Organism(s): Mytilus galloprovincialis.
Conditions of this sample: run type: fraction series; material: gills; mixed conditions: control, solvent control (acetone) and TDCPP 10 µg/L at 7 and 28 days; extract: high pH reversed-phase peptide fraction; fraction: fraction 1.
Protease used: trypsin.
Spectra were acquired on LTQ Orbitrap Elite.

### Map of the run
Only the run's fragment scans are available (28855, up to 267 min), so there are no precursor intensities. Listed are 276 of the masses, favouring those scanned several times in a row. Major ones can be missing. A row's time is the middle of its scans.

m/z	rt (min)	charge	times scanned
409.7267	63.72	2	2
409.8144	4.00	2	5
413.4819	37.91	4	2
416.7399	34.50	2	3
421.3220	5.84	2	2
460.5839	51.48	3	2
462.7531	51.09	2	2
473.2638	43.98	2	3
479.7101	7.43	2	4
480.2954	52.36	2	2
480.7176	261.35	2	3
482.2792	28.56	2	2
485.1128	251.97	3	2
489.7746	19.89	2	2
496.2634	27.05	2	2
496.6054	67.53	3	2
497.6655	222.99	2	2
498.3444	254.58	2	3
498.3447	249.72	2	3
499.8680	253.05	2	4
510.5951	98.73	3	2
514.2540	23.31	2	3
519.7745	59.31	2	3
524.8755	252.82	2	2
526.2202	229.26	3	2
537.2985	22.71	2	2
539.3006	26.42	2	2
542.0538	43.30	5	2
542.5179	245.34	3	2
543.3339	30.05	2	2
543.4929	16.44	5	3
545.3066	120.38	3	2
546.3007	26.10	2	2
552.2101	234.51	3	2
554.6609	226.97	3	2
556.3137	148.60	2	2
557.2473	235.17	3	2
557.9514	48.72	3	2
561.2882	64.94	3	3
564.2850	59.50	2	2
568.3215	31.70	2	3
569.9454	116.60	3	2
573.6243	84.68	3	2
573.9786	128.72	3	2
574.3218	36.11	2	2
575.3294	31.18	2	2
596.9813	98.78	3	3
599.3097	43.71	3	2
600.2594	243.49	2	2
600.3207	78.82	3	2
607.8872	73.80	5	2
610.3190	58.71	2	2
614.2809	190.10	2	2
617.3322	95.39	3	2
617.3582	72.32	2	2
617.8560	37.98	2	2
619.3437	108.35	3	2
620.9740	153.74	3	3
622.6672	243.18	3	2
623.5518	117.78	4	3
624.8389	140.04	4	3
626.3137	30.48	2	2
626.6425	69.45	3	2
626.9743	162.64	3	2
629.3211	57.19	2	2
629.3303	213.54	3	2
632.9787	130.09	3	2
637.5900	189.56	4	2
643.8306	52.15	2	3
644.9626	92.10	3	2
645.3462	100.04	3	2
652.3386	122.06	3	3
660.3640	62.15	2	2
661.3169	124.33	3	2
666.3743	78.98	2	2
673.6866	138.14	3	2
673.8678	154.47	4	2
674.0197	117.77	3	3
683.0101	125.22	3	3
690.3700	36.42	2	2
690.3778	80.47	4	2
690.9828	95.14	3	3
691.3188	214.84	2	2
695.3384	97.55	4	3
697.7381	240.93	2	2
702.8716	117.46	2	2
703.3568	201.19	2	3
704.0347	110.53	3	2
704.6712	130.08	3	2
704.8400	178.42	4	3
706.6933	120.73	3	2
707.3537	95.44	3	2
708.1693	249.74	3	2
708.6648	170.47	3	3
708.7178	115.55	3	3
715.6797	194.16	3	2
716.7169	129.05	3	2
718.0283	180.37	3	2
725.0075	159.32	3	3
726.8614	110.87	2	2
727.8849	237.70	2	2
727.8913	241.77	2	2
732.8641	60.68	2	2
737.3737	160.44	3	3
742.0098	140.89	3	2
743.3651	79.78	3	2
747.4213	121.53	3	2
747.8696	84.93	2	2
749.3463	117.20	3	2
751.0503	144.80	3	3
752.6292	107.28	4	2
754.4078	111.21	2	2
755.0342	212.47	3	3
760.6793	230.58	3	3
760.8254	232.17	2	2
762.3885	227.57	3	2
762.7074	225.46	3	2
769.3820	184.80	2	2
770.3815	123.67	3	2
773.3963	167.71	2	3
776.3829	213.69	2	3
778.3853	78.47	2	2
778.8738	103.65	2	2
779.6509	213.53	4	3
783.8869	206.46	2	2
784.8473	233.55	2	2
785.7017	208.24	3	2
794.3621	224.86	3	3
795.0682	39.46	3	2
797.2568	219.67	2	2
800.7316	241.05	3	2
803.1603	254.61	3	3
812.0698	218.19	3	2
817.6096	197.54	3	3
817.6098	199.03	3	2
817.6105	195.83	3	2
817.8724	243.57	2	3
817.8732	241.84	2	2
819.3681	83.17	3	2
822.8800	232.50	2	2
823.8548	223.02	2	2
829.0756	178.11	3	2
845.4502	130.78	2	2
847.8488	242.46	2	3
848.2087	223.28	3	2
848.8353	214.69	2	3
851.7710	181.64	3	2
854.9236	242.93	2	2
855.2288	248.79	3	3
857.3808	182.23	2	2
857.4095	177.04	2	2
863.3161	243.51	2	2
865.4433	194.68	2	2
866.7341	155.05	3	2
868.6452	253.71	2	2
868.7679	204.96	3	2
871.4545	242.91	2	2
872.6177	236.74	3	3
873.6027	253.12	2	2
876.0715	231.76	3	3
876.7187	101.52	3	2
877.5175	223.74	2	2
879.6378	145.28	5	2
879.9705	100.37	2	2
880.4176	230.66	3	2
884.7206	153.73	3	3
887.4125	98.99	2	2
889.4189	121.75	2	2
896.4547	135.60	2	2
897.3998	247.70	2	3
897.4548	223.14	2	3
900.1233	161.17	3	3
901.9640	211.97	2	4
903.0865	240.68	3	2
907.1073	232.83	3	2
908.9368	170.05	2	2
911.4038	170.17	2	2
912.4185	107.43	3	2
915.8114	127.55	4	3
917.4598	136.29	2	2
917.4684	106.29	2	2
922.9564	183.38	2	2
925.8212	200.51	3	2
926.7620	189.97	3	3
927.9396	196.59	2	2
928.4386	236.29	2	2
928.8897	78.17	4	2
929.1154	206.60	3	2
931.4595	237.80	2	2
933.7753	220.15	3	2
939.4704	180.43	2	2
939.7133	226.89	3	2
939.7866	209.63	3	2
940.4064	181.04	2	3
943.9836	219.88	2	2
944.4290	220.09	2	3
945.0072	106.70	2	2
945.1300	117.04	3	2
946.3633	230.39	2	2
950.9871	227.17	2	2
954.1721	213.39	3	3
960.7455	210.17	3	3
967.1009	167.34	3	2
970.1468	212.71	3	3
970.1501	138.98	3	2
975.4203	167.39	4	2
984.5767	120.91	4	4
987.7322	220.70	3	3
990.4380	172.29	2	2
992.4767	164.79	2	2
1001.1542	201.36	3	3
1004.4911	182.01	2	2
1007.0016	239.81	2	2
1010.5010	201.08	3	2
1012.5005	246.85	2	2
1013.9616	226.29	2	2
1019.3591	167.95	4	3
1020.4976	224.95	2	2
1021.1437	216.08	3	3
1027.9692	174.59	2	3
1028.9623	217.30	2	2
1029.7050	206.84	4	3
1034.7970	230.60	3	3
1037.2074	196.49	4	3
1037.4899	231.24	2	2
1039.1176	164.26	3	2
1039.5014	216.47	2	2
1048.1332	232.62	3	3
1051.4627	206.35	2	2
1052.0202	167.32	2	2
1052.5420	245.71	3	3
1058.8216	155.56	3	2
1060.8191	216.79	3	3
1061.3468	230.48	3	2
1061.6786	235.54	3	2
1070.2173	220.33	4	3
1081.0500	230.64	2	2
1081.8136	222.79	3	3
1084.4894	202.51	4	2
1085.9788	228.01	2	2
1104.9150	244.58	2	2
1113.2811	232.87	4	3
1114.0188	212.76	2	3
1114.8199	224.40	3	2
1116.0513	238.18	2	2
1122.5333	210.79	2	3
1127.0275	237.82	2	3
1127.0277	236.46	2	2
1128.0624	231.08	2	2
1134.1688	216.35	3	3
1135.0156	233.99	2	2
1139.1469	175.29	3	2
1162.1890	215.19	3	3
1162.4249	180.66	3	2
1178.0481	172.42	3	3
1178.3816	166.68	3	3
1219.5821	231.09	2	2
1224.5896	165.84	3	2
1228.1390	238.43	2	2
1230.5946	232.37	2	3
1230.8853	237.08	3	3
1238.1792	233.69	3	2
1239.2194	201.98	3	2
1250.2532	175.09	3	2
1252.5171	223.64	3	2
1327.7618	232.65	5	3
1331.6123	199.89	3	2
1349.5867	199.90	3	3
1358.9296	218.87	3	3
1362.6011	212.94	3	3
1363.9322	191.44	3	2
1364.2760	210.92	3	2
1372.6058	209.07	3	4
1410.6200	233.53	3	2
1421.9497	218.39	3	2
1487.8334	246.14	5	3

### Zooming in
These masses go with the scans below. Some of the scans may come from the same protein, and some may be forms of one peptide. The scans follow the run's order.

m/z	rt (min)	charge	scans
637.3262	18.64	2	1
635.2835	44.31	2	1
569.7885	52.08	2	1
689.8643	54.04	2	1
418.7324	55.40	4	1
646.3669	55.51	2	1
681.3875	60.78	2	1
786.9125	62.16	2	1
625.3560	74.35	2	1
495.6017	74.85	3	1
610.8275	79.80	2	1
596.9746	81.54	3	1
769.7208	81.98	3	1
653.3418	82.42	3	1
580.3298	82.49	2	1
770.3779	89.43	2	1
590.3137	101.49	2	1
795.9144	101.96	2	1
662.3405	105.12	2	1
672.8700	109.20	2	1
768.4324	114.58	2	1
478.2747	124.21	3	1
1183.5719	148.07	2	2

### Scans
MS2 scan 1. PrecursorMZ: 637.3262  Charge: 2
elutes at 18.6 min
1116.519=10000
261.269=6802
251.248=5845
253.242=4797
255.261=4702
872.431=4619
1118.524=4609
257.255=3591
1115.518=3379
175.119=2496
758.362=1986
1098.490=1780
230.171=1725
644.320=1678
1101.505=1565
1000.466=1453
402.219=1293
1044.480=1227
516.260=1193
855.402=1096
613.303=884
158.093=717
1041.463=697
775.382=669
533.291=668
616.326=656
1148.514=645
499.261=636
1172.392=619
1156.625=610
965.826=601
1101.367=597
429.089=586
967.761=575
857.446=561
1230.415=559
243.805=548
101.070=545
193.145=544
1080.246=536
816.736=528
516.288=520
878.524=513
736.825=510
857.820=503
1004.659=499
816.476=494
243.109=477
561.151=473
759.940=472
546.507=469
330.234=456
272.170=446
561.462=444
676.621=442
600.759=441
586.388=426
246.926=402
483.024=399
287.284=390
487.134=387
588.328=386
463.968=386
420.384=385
Putative IDs:
#1 [+229.1629]-GDNQNNQVR: 99%
Protein: Matrin-type domain-containing protein (MGAL_10B071725, A0A8B6D482)
Assignments:
imm(Q)	101.070
y_1-NH3	158.093
y_1	175.119
whole tag	230.171
b_2	402.219
y_4-NH3	499.261
b_3	516.260
y_4	516.288
y_5-NH3	613.303
a_4	616.326
b_4	644.320
b_5	758.362
y_7-NH3	855.402
y_7	872.431
b_7	1000.466

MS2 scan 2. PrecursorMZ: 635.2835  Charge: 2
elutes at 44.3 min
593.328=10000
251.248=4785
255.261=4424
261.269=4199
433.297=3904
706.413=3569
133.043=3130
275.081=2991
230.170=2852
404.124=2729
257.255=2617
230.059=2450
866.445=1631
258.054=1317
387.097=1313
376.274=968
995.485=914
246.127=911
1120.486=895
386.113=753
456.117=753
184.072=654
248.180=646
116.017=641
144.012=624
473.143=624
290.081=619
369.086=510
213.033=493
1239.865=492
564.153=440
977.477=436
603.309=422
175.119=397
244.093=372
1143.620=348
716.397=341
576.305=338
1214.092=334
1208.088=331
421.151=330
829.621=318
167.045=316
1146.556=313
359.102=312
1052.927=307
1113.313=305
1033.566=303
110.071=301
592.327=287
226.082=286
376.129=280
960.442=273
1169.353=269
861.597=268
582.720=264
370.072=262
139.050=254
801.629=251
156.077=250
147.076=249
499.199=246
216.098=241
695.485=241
Putative IDs:
#1 C[+57.0215]NEC[+57.0215]IC[+57.0215]GK[+229.1629]: 99%
Protein: Uncharacterized protein (MGAL_10B021404, A0A8B6H4Z9)
Assignments:
a_1	133.043
NE-CO internal	216.098
NE-H2O internal	226.082
whole tag	230.170
NE internal	244.093
b_2-NH3	258.054
b_2	275.081
EC[+57.0215] internal	290.081
a_3	376.129
y_1	376.274
b_3-H2O	386.113
b_3-NH3	387.097
b_3	404.124
y_2	433.297
b_4	564.153
y_3-NH3	576.305
y_3	593.328
y_4	706.413
y_5	866.445
y_6-H2O	977.477
y_6	995.485

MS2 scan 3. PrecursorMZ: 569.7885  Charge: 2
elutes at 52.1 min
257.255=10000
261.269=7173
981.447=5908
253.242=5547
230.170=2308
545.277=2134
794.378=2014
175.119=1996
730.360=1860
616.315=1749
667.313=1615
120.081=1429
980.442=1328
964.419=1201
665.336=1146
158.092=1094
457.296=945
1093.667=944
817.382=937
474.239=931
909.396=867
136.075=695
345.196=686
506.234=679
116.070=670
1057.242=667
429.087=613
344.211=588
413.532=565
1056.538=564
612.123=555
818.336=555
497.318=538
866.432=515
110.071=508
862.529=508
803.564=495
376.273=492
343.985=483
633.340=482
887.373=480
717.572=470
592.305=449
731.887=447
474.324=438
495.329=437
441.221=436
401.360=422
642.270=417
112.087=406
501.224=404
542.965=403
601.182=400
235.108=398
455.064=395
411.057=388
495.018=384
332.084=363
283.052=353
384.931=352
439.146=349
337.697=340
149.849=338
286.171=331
Putative IDs:
#1 [+229.1629]-DEAANSFR: 99%
Protein: Uncharacterized protein (AM593_09832, A0A3L5TTK4)
Assignments:
imm(R-NH3)	112.087
imm(F)	120.081
y_1-NH3	158.092
y_1	175.119
whole tag	230.170
b_1	345.196
b_2	474.239
y_4-NH3	506.234
b_3	545.277
b_4	616.315
y_6	665.336
b_5	730.360
y_7	794.378
b_6	817.382

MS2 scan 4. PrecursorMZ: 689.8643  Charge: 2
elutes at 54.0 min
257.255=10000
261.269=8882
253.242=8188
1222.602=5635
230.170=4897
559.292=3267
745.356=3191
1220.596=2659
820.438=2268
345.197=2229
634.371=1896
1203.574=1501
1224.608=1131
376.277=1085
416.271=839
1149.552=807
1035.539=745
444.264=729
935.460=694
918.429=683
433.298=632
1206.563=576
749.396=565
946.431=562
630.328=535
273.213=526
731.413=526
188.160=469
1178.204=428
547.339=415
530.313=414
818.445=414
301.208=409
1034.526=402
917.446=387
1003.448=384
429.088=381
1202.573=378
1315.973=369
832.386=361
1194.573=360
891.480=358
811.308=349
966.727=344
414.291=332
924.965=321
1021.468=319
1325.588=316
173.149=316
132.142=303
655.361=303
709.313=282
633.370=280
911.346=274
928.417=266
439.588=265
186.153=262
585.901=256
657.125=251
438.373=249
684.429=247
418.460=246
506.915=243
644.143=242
Putative IDs:
#1 [+229.1629]-DVDADSNGK[+229.1629]: 99%
Protein: Sulfhydryl light chain (MGAL_10B069198, A0A8B6CHC6)
Assignments:
whole tag	230.170
b_1	345.197
y_1	376.277
a_2	416.271
y_2	433.298
b_2	444.264
y_3-NH3	530.313
y_3	547.339
b_3	559.292
b_4	630.328
y_4	634.371
b_5	745.356
y_5	749.396
y_6	820.438
b_6	832.386
y_7-H2O	917.446
y_7-NH3	918.429
b_7-H2O	928.417
y_7	935.460
b_7	946.431
b_8	1003.448
y_8	1034.526

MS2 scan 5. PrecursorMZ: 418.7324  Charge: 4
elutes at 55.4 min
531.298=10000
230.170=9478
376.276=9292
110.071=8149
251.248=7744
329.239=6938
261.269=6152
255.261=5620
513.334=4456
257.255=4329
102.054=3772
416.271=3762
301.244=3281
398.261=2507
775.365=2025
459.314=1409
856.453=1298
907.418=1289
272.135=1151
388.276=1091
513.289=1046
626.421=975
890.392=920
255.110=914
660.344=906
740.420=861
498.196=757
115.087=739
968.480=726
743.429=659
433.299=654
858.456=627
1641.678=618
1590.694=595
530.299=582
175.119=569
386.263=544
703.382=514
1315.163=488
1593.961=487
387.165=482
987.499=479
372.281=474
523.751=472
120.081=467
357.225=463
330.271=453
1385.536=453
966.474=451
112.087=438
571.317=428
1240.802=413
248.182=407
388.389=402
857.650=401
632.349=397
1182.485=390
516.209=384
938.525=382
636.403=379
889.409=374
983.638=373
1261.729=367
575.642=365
Putative IDs:
#1 [+229.1629]-VSDEDDRIHK[+229.1629]: 99%
Protein: Trichohyalin-plectin-homology domain-containing protein (MGAL_10B032297, A0A8B6CA14)
Assignments:
imm(E)	102.054
imm(H)	110.071
imm(R-NH3)	112.087
whole tag	230.170
DR internal	272.135
a_1	301.244
b_1	329.239
y_1	376.276
DDR internal	387.165
a_2	388.276
b_2-H2O	398.261
b_2	416.271
b_3-H2O	513.289
y_2	513.334
b_7++	523.751
b_3	531.298
y_7++	571.317
y_3	626.421
a_4	632.349
b_4	660.344
b_5	775.365
b_6	890.392

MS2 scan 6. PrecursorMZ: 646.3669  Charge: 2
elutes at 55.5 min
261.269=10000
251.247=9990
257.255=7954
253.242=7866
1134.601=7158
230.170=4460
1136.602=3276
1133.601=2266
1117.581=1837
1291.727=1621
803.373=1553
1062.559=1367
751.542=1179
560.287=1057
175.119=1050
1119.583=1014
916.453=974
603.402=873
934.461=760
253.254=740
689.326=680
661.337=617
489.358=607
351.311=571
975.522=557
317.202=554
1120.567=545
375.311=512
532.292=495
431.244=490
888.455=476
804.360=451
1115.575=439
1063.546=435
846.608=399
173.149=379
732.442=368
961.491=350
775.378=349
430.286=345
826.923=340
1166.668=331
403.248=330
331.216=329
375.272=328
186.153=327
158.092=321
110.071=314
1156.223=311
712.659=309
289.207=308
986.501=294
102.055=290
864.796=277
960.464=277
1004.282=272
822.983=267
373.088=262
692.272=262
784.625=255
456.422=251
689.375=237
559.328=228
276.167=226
Putative IDs:
#1 [+229.1629]-SNEENLK[+229.1629]: 90%
Protein: General vesicular transport factor p115 (MGAL_10B080518, A0A8B6BYG9)
Assignments:
imm(E)	102.055
whole tag	230.170
a_1	289.207
b_1	317.202
a_2	403.248
b_2	431.244
y_2	489.358
a_3	532.292
b_3	560.287
y_3	603.402
a_4	661.337
b_4	689.326
y_4	732.442
a_5	775.378
b_5	803.373
a_6	888.455
b_6	916.453
y_6	975.522
prec	1291.727

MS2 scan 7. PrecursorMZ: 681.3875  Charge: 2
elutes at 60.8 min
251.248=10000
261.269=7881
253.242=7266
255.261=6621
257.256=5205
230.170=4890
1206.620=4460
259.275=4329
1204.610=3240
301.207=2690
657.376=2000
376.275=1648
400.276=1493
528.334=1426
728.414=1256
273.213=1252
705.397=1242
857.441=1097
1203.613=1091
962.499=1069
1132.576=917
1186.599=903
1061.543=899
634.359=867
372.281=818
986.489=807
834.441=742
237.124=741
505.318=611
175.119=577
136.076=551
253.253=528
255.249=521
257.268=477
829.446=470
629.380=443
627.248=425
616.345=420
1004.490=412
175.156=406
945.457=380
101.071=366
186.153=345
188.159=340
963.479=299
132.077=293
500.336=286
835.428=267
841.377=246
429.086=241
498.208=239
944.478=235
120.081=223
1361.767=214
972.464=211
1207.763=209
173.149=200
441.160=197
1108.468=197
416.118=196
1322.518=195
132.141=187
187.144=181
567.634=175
Putative IDs:
#1 [+229.1629]-AVQEAEEK[+229.1629]: 99%
Protein: Trichohyalin-plectin-homology domain-containing protein (MGAL_10B032297, A0A8B6CA14)
Assignments:
imm(Q)	101.071
whole tag	230.170
a_1	273.213
b_1	301.207
a_2	372.281
y_1	376.275
b_2	400.276
a_3	500.336
y_2	505.318
b_3	528.334
y_3-H2O	616.345
a_4	629.380
y_3	634.359
b_4	657.376
y_4	705.397
b_5	728.414
y_5	834.441
y_6	962.499
b_7	986.489
prec	1361.767

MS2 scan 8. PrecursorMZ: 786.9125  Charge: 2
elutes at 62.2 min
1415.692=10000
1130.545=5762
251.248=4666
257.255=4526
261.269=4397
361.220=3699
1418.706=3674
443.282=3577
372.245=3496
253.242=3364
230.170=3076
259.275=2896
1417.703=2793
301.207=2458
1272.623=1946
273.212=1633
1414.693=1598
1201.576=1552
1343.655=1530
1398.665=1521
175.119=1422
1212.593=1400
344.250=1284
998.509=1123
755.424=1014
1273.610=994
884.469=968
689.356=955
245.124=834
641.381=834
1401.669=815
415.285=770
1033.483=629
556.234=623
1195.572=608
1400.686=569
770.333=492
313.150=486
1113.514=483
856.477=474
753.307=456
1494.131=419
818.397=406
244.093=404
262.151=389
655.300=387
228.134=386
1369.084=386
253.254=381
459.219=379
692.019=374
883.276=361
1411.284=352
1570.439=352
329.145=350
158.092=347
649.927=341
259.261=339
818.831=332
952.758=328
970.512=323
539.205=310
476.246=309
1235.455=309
Putative IDs:
#1 [+229.1629]-AAAPTNENVDVSR: 99%
Protein: Aminoacyl tRNA synthase complex-interacting multifunctional protein 1 (MGAL_10B085889, A0A8B6ECU5)
Assignments:
y_1-NH3	158.092
y_1	175.119
whole tag	230.170
NE internal	244.093
y_2-NH3	245.124
y_2	262.151
a_1	273.212
b_1	301.207
PTN internal	313.150
NVD internal	329.145
a_2	344.250
y_3	361.220
b_2	372.245
a_3	415.285
b_3	443.282
y_4-NH3	459.219
y_4	476.246
PTNEN internal	556.234
b_5	641.381
PTNENV internal	655.300
y_6	689.356
b_6	755.424
y_7	818.397
a_7	856.477
b_7	884.469
a_8	970.512
b_8	998.509
y_9	1033.483
y_10-NH3	1113.514
y_10	1130.545
b_10-NH3	1195.572
y_11	1201.576
y_12	1272.623

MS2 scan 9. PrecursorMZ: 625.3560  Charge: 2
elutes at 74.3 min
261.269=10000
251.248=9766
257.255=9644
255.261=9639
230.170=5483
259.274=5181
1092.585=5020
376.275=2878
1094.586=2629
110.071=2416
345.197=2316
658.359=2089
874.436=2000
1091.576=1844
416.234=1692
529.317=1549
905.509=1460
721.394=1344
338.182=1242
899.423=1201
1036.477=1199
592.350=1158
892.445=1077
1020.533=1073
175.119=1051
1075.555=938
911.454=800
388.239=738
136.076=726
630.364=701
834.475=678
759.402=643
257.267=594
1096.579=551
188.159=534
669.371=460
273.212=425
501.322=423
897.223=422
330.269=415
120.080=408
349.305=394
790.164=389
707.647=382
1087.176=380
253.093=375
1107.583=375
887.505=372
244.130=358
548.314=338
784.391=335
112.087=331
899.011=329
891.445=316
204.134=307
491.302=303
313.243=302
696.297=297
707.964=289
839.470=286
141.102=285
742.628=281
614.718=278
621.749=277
Putative IDs:
#1 [+229.1629]-DALETDK[+229.1629]: 99%
Protein: Luciferin 4-monooxygenase (MGAL_10B089399, A0A8B6FHM2)
Assignments:
whole tag	230.170
b_1	345.197
y_1	376.275
a_2	388.239
b_2	416.234
y_2	491.302
a_3	501.322
b_3	529.317
y_3	592.350
a_4	630.364
b_4	658.359
y_4	721.394
b_5	759.402
y_5	834.475
b_6	874.436
y_6-H2O	887.505
y_6	905.509

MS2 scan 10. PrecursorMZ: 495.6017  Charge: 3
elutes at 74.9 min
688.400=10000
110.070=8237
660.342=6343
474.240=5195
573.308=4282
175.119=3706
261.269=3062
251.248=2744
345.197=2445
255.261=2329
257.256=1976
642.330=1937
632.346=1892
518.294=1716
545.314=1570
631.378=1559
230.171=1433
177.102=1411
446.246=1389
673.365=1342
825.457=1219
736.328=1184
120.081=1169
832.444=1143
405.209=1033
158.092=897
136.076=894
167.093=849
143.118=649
Putative IDs:
#1 [+229.1629]-DEVSHGLLTER: 99%
Protein: DUF4455 domain-containing protein (MGAL_10B074286, A0A8B6C920)
Assignments:
imm(H)	110.070
y_1-NH3	158.092
y_1	175.119
whole tag	230.171
b_1	345.197
y_3	405.209
a_2	446.246
b_2	474.240
y_4	518.294
a_3	545.314
b_3	573.308
y_5	631.378
a_4	632.346
b_4-H2O	642.330
b_4	660.342
y_6	688.400
y_7	825.457

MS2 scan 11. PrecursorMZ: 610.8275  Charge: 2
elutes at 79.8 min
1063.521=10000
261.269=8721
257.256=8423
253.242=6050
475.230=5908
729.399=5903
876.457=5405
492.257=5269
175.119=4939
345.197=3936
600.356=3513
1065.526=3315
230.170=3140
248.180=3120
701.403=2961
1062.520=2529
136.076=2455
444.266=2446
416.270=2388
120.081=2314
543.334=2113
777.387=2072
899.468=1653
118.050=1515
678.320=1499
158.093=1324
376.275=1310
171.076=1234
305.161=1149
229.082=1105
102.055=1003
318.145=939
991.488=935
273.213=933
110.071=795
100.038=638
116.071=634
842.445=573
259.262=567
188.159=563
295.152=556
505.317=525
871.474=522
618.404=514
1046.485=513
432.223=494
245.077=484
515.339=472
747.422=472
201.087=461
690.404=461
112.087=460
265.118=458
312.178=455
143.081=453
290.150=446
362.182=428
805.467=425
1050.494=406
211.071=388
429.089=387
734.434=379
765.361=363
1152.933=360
Putative IDs:
#1 [+229.1629]-DVVGEP[+15.9949]GFR: 90%
Protein: a variant or close relative of Collagen, type IV, alpha (MGAL_10B012425, A0A8B6CMT7)
Assignments:
imm(E)	102.055
imm(R-NH3)	112.087
imm(F)	120.081
P[+15.9949]G-CO internal	143.081
y_1-NH3	158.093
P[+15.9949]G internal	171.076
y_1	175.119
whole tag	230.170
y_2-NH3	305.161
P[+15.9949]GF internal	318.145
b_1	345.197
y_3-NH3	362.182
a_2	416.270
b_2	444.266
y_4-NH3	475.230
y_4	492.257
a_3	515.339
b_3	543.334
b_4	600.356
y_6	678.320
a_5	701.403
b_5	729.399
y_7	777.387
b_6	842.445
a_7	871.474
y_8	876.457
b_7	899.468

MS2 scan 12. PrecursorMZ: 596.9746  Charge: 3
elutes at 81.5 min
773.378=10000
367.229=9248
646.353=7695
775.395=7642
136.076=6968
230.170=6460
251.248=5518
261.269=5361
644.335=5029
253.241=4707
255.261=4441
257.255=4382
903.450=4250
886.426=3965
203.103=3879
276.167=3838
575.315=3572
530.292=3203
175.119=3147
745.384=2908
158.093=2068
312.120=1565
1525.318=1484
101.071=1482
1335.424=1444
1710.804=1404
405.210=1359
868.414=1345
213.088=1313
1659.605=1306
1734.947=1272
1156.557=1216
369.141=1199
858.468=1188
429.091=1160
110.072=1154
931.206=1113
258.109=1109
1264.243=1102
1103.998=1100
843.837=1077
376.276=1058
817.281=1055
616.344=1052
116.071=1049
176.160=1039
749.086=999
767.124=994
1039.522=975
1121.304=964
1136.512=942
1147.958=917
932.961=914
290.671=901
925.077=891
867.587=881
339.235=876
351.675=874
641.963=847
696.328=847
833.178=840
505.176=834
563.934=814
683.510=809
Putative IDs:
#1 [+229.1629]-HYNELQEAGLETR: 99%
Protein: mRNA (guanine-N(7))-methyltransferase (MGAL_10B074667, A0A8B6EWS1)
Assignments:
imm(Q)	101.071
imm(H)	110.072
imm(Y)	136.076
y_1-NH3	158.093
y_1	175.119
whole tag	230.170
QE internal	258.109
y_2	276.167
a_1	339.235
b_1	367.229
y_3	405.210
b_2	530.292
y_5	575.315
a_3	616.344
b_3	644.335
y_6	646.353
a_4	745.384
b_4	773.378
y_7	775.395
y_8-NH3	886.426
y_8	903.450

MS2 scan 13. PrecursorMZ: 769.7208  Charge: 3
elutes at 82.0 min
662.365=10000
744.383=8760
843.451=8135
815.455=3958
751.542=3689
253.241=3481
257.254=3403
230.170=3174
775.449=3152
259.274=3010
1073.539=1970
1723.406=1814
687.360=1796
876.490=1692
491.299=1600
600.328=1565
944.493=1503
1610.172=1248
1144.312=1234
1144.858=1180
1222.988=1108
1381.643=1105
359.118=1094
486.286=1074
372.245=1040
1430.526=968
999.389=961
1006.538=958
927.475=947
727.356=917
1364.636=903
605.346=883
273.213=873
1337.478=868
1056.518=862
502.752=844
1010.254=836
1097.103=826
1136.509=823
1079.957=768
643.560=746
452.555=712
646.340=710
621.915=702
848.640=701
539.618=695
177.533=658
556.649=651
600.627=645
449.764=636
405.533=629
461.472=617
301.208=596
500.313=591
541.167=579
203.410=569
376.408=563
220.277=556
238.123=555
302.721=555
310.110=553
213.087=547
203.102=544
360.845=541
Putative IDs:
#1 [+229.1629]-AANNSGVTENDETLGNDK[+229.1629]: 99%
Protein: Coronin-1B/1C/6 (MGAL_10B050757, A0A8B6EMU2)
Assignments:
whole tag	230.170
a_1	273.213
b_1	301.208
END internal	359.118
b_2	372.245
b_3	486.286
y_2	491.299
b_4	600.328
y_3	605.346
y_4	662.365
b_5	687.360
b_6-NH3	727.356
b_6	744.383
y_5	775.449
a_7	815.455
b_7	843.451
y_6	876.490
b_8-NH3	927.475
b_8	944.493
b_9-NH3	1056.518
b_9	1073.539

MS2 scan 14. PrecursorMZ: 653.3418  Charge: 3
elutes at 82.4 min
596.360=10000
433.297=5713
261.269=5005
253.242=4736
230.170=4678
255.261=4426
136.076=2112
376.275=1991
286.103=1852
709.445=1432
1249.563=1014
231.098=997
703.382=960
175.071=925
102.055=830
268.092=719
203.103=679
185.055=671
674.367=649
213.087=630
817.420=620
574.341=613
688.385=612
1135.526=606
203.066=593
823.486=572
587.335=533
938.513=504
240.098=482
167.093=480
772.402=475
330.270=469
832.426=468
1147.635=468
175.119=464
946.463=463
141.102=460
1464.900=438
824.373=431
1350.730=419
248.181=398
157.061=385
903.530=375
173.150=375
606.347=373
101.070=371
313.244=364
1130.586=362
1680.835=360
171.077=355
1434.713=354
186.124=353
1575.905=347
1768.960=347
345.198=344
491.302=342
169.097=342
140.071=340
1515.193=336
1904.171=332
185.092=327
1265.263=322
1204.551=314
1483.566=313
Putative IDs:
#1 DSTEETK[+229.1629]DNIYGK[+229.1629]: 99%
Protein: Trichohyalin-plectin-homology domain-containing protein (MGAL_10B032297, A0A8B6CA14)
Assignments:
imm(E)	102.055
imm(Y)	136.076
a_2	175.071
b_2-H2O	185.055
b_2	203.066
TE-CO internal	203.103
TE-H2O internal	213.087
whole tag	230.170
TE internal	231.098
b_3-H2O	286.103
y_1	376.275
y_2	433.297
TK[+229.1629]D internal	574.341
K[+229.1629]DN internal	587.335
y_3	596.360
TK[+229.1629]DN internal	688.385
ETK[+229.1629]D internal	703.382
y_4	709.445
y_5	823.486
y_6	938.513
b_8	1135.526
b_9	1249.563

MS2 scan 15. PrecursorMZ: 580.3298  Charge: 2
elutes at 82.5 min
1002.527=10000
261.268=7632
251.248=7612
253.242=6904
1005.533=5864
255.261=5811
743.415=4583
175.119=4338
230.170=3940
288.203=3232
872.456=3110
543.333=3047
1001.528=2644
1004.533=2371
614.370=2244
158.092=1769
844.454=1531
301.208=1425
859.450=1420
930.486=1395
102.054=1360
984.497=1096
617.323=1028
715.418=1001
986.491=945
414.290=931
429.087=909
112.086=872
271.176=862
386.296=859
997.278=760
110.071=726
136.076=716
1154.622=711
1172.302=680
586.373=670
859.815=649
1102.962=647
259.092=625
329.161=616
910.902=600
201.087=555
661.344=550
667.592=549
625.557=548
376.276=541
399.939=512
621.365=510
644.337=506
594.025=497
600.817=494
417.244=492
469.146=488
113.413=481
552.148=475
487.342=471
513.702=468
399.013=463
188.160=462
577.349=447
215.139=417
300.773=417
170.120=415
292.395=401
Putative IDs:
#1 [+229.1629]-AIEAEELR: 95%
Protein: MAP7 domain-containing protein 1 (MGAL_10B071997, A0A8B6D1L3)
Assignments:
imm(E)	102.054
imm(R-NH3)	112.086
y_1-NH3	158.092
y_1	175.119
whole tag	230.170
y_2-NH3	271.176
y_2	288.203
b_1	301.208
a_2	386.296
b_2	414.290
y_3	417.244
b_3	543.333
a_4	586.373
b_4	614.370
y_5	617.323
a_5	715.418
b_5	743.415
y_7	859.450
b_6	872.456

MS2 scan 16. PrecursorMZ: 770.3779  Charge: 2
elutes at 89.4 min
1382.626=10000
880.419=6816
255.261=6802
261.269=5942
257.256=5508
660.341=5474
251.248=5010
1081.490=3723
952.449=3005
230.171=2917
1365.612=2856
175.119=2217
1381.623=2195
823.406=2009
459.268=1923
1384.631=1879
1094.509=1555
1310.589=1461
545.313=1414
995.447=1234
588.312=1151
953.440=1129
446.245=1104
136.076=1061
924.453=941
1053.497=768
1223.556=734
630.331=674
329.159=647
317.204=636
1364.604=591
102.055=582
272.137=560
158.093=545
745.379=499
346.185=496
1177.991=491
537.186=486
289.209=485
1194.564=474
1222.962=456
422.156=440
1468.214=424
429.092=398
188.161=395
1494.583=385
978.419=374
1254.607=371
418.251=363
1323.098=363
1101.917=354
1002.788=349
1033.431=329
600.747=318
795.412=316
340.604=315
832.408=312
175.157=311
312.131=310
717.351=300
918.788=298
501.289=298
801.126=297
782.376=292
Putative IDs:
#1 [+229.1629]-SEVDYEEIGNR: 99%
Protein: Filamin (MGAL_10B076693, A0A8B6H907)
Assignments:
imm(E)	102.055
imm(Y)	136.076
y_1-NH3	158.093
y_1	175.119
whole tag	230.171
y_2-NH3	272.137
a_1	289.209
b_1	317.204
y_3-NH3	329.159
y_3	346.185
a_2	418.251
YEE internal	422.156
b_2	446.245
y_4	459.268
DYEE internal	537.186
b_3	545.313
y_5	588.312
b_4	660.341
y_6	717.351
a_5	795.412
b_5	823.406
y_7	880.419
a_6	924.453
b_6	952.449
y_8-NH3	978.419
y_8	995.447
a_7	1053.497
b_7	1081.490
y_9	1094.509
b_8	1194.564
y_10	1223.556

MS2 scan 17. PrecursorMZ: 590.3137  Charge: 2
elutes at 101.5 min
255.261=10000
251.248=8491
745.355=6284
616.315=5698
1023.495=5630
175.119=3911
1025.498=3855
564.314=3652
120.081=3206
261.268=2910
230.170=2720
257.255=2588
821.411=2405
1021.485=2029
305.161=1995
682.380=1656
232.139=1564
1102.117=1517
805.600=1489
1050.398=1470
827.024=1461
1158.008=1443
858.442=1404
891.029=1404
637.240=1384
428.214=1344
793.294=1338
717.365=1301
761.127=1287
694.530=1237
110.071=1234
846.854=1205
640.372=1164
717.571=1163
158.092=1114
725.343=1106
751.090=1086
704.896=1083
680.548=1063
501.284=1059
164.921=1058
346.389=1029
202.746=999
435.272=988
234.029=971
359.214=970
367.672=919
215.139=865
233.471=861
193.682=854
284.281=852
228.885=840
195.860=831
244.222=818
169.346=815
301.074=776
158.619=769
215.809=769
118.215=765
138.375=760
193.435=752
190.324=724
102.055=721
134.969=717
Putative IDs:
#1 [+229.1629]-Q[+0.9840]AADEIFR: 99%
Protein: Trichohyalin-plectin-homology domain-containing protein (MGAL_10B032297, A0A8B6CA14)
Assignments:
imm(E)	102.055
imm(F)	120.081
y_1-NH3	158.092
y_1	175.119
whole tag	230.170
y_2-NH3	305.161
b_1	359.214
y_3	435.272
b_3	501.284
y_4	564.314
b_4	616.315
a_5	717.365
b_5	745.355
y_7	821.411
b_6	858.442

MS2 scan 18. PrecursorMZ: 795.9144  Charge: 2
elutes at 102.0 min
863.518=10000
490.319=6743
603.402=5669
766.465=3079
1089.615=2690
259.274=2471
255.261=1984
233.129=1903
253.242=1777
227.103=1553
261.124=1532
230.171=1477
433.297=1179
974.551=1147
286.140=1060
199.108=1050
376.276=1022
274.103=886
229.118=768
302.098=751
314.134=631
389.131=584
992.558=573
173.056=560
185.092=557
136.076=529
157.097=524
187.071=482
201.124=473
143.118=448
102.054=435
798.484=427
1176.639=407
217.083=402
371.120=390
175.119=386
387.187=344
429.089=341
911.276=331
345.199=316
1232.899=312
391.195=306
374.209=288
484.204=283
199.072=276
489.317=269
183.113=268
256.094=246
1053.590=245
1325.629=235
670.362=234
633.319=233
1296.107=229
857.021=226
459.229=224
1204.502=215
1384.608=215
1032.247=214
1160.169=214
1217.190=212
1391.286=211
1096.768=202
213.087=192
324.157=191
Putative IDs:
#1 IDGESPEPYLGGK[+229.1629]: 99%
Protein: Uncharacterized protein (MGAL_10B029100, A0A8B6DM52)
Assignments:
imm(E)	102.054
imm(Y)	136.076
SP-CO internal	157.097
DG internal	173.056
SP internal	185.092
GE internal	187.071
ES-H2O internal	199.072
PE-CO internal	199.108
a_2	201.124
ES internal	217.083
PE internal	227.103
b_2	229.118
whole tag	230.171
PY-CO internal	233.129
GES-H2O internal	256.094
PY internal	261.124
GES internal	274.103
b_3	286.140
DGE internal	302.098
ESP internal	314.134
PEP internal	324.157
PYL internal	374.209
y_1	376.276
DGES internal	389.131
YLGG internal	391.195
y_2	433.297
b_5-H2O	484.204
y_3	490.319
y_4	603.402
y_5	766.465
y_6	863.518
y_7-H2O	974.551
y_7	992.558
y_8	1089.615
y_9	1176.639

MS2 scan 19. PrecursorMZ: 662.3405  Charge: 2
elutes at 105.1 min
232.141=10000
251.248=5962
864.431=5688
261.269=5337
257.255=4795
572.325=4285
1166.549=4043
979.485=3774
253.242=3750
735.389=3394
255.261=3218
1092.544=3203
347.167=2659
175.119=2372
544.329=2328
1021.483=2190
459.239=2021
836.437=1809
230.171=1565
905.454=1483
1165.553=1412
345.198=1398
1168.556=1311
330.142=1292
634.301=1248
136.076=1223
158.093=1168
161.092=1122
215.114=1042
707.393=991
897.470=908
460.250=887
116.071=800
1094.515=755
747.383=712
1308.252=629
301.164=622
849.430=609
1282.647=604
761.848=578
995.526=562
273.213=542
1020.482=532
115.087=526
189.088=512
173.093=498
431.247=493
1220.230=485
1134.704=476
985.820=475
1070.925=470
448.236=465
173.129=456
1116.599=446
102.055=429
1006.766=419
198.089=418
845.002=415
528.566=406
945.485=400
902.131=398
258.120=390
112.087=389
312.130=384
Putative IDs:
#1 [+229.1629]-DGGLYELN[+0.9840]GR: 99%
Protein: ubiquitinyl hydrolase 1 (MGAL_10B076172, A0A8B6BPP0)
Assignments:
imm(E)	102.055
imm(R-NH3)	112.087
imm(Y)	136.076
y_1-NH3	158.093
y_1	175.119
y_2-NH3	215.114
whole tag	230.171
y_2	232.141
y_3-NH3	330.142
b_1	345.198
y_3	347.167
a_3	431.247
b_3	459.239
y_4	460.250
a_4	544.329
b_4	572.325
a_5	707.393
b_5	735.389
a_6	836.437
b_6	864.431
y_9	979.485
b_8	1092.544

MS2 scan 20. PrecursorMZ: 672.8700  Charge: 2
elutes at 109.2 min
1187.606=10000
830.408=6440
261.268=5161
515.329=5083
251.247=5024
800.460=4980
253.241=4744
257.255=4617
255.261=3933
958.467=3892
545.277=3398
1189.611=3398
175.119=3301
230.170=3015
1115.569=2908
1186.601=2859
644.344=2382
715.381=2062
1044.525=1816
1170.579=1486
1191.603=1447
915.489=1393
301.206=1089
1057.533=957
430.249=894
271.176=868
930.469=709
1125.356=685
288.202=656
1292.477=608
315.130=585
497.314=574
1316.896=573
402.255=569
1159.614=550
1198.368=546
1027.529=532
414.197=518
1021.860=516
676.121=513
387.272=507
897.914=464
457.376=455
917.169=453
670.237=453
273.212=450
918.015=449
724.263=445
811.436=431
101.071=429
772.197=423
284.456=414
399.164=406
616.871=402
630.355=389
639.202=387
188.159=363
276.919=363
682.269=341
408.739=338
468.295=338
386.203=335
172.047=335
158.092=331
Putative IDs:
#1 [+229.1629]-AEDVADQVLR: 99%
Protein: ER-derived vesicles protein (MGAL_10B086862, A0A8B6DHY5)
Assignments:
imm(Q)	101.071
y_1-NH3	158.092
y_1	175.119
whole tag	230.170
y_2-NH3	271.176
a_1	273.212
y_2	288.202
b_1	301.206
ADQ internal	315.130
y_3	387.272
a_2	402.255
VADQ internal	414.197
b_2	430.249
y_4	515.329
b_3	545.277
y_5	630.355
b_4	644.344
b_5	715.381
y_7	800.460
b_6	830.408
y_8	915.489
a_7	930.469
b_7	958.467
y_9	1044.525
b_8	1057.533

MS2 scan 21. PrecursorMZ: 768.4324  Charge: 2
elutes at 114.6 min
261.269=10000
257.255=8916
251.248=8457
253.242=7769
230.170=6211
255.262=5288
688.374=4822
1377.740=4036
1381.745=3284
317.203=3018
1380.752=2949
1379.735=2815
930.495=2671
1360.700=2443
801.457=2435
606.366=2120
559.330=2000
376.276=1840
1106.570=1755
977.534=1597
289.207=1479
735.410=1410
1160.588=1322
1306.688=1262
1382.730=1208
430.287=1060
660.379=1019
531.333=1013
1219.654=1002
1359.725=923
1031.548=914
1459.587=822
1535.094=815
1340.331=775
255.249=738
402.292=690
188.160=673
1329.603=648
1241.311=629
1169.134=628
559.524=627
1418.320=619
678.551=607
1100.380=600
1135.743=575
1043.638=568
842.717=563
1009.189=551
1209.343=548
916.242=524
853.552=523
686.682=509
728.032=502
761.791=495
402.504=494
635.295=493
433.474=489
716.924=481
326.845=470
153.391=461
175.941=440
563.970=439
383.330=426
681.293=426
Putative IDs:
#1 [+229.1629]-SIEELETEK[+229.1629]: 99%
Protein: Shootin-1 (MGAL_10B072167, A0A8B6HQX5)
Assignments:
whole tag	230.170
a_1	289.207
b_1	317.203
y_1	376.276
a_2	402.292
b_2	430.287
a_3	531.333
b_3	559.330
y_3	606.366
a_4	660.379
b_4	688.374
y_4	735.410
b_5	801.457
b_6	930.495
y_6	977.534
b_7	1031.548
y_7	1106.570
b_8	1160.588
y_8	1219.654

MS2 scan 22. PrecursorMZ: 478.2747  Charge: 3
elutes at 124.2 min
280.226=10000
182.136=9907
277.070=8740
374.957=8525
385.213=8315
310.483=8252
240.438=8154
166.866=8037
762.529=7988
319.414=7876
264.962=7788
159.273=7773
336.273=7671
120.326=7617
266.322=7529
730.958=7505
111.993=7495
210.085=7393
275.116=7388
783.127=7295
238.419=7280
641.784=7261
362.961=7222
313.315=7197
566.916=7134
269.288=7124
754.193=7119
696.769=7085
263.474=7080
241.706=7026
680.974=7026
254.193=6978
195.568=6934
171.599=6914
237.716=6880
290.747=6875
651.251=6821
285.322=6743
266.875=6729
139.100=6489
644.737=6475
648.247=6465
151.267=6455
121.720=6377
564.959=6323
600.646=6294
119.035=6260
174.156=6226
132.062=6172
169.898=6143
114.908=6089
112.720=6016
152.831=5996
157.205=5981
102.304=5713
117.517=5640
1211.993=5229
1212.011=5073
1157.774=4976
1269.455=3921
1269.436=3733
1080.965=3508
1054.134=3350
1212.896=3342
Putative IDs: no reliable match

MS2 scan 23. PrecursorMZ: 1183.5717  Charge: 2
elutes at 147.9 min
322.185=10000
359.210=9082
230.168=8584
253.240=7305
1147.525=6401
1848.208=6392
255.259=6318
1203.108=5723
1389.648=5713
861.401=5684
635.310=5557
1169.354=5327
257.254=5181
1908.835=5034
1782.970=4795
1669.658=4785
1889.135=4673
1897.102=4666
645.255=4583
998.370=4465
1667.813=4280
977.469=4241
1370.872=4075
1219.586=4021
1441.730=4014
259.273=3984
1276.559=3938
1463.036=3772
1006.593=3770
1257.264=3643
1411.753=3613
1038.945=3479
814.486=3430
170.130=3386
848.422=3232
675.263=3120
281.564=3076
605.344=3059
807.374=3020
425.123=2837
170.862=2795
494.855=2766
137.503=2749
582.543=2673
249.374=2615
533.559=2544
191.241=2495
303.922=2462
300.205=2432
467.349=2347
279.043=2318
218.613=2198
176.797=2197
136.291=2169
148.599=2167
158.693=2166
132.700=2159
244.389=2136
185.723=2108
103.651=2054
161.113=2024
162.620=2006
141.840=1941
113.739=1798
Putative IDs:
#1 [+229.1629]-EVFNEELEASQPEPTDFR: 99%
Protein: Sperm-associated antigen 8 (MGAL_10B089814, A0A8B6HUQ2)
Assignments:
whole tag	230.168
y_2	322.185
b_1	359.210
b_3	605.344
y_5	635.310
b_5	848.422
y_7	861.401
b_6	977.469
y_10	1147.525
b_8	1219.586
y_11	1276.559
y_12	1389.648
y_16	1908.835

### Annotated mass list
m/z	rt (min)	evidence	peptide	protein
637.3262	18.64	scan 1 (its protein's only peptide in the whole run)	[+229.1629]-GDNQNNQVR	Matrin-type domain-containing protein (A0A8B6D482) (rests on one peptide)
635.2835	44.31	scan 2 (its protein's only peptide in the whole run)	C[+57.0215]NEC[+57.0215]IC[+57.0215]GK[+229.1629]	Uncharacterized protein (A0A8B6H4Z9) (rests on one peptide)
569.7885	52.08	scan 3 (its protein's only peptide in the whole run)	[+229.1629]-DEAANSFR	Uncharacterized protein (A0A3L5TTK4) (rests on one peptide)
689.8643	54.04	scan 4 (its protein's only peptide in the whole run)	[+229.1629]-DVDADSNGK[+229.1629]	Sulfhydryl light chain (A0A8B6CHC6) (rests on one peptide)
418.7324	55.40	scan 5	[+229.1629]-VSDEDDRIHK[+229.1629]	Trichohyalin-plectin-homology domain-containing protein (A0A8B6CA14)
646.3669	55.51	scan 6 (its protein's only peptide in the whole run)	[+229.1629]-SNEENLK[+229.1629]	General vesicular transport factor p115 (A0A8B6BYG9) (rests on one peptide)
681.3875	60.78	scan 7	[+229.1629]-AVQEAEEK[+229.1629]	Trichohyalin-plectin-homology domain-containing protein (A0A8B6CA14)
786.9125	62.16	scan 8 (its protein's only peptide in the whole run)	[+229.1629]-AAAPTNENVDVSR	Aminoacyl tRNA synthase complex-interacting multifunctional protein 1 (A0A8B6ECU5) (rests on one peptide)
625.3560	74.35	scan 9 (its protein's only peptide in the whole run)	[+229.1629]-DALETDK[+229.1629]	Luciferin 4-monooxygenase (A0A8B6FHM2) (rests on one peptide)
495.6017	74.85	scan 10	[+229.1629]-DEVSHGLLTER	DUF4455 domain-containing protein (A0A8B6C920)
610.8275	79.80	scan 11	[+229.1629]-DVVGEP[+15.9949]GFR	a variant or close relative of Collagen, type IV, alpha (A0A8B6CMT7)
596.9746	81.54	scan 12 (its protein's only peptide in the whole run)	[+229.1629]-HYNELQEAGLETR	mRNA (guanine-N(7))-methyltransferase (A0A8B6EWS1) (rests on one peptide)
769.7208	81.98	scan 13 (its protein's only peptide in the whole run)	[+229.1629]-AANNSGVTENDETLGNDK[+229.1629]	Coronin-1B/1C/6 (A0A8B6EMU2) (rests on one peptide)
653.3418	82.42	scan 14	DSTEETK[+229.1629]DNIYGK[+229.1629]	Trichohyalin-plectin-homology domain-containing protein (A0A8B6CA14)
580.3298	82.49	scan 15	[+229.1629]-AIEAEELR	MAP7 domain-containing protein 1 (A0A8B6D1L3)
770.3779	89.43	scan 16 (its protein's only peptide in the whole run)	[+229.1629]-SEVDYEEIGNR	Filamin (A0A8B6H907) (rests on one peptide)
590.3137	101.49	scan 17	[+229.1629]-Q[+0.9840]AADEIFR	Trichohyalin-plectin-homology domain-containing protein (A0A8B6CA14)
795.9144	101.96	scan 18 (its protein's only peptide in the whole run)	IDGESPEPYLGGK[+229.1629]	Uncharacterized protein (A0A8B6DM52) (rests on one peptide)
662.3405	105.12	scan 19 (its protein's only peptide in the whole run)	[+229.1629]-DGGLYELN[+0.9840]GR	ubiquitinyl hydrolase 1 (A0A8B6BPP0) (rests on one peptide)
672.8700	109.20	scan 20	[+229.1629]-AEDVADQVLR	ER-derived vesicles protein (A0A8B6DHY5)
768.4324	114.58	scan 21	[+229.1629]-SIEELETEK[+229.1629]	Shootin-1 (A0A8B6HQX5)
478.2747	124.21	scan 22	unassigned	-
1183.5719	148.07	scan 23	[+229.1629]-EVFNEELEASQPEPTDFR	Sperm-associated antigen 8 (A0A8B6HUQ2)

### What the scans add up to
- Scans 5, 7, 14 and 17: 4 peptides of Trichohyalin-plectin-homology domain-containing protein (MGAL_10B032297, A0A8B6CA14). These scans cover residues 336-353, 402-409 and 529-541 of its 552 residues.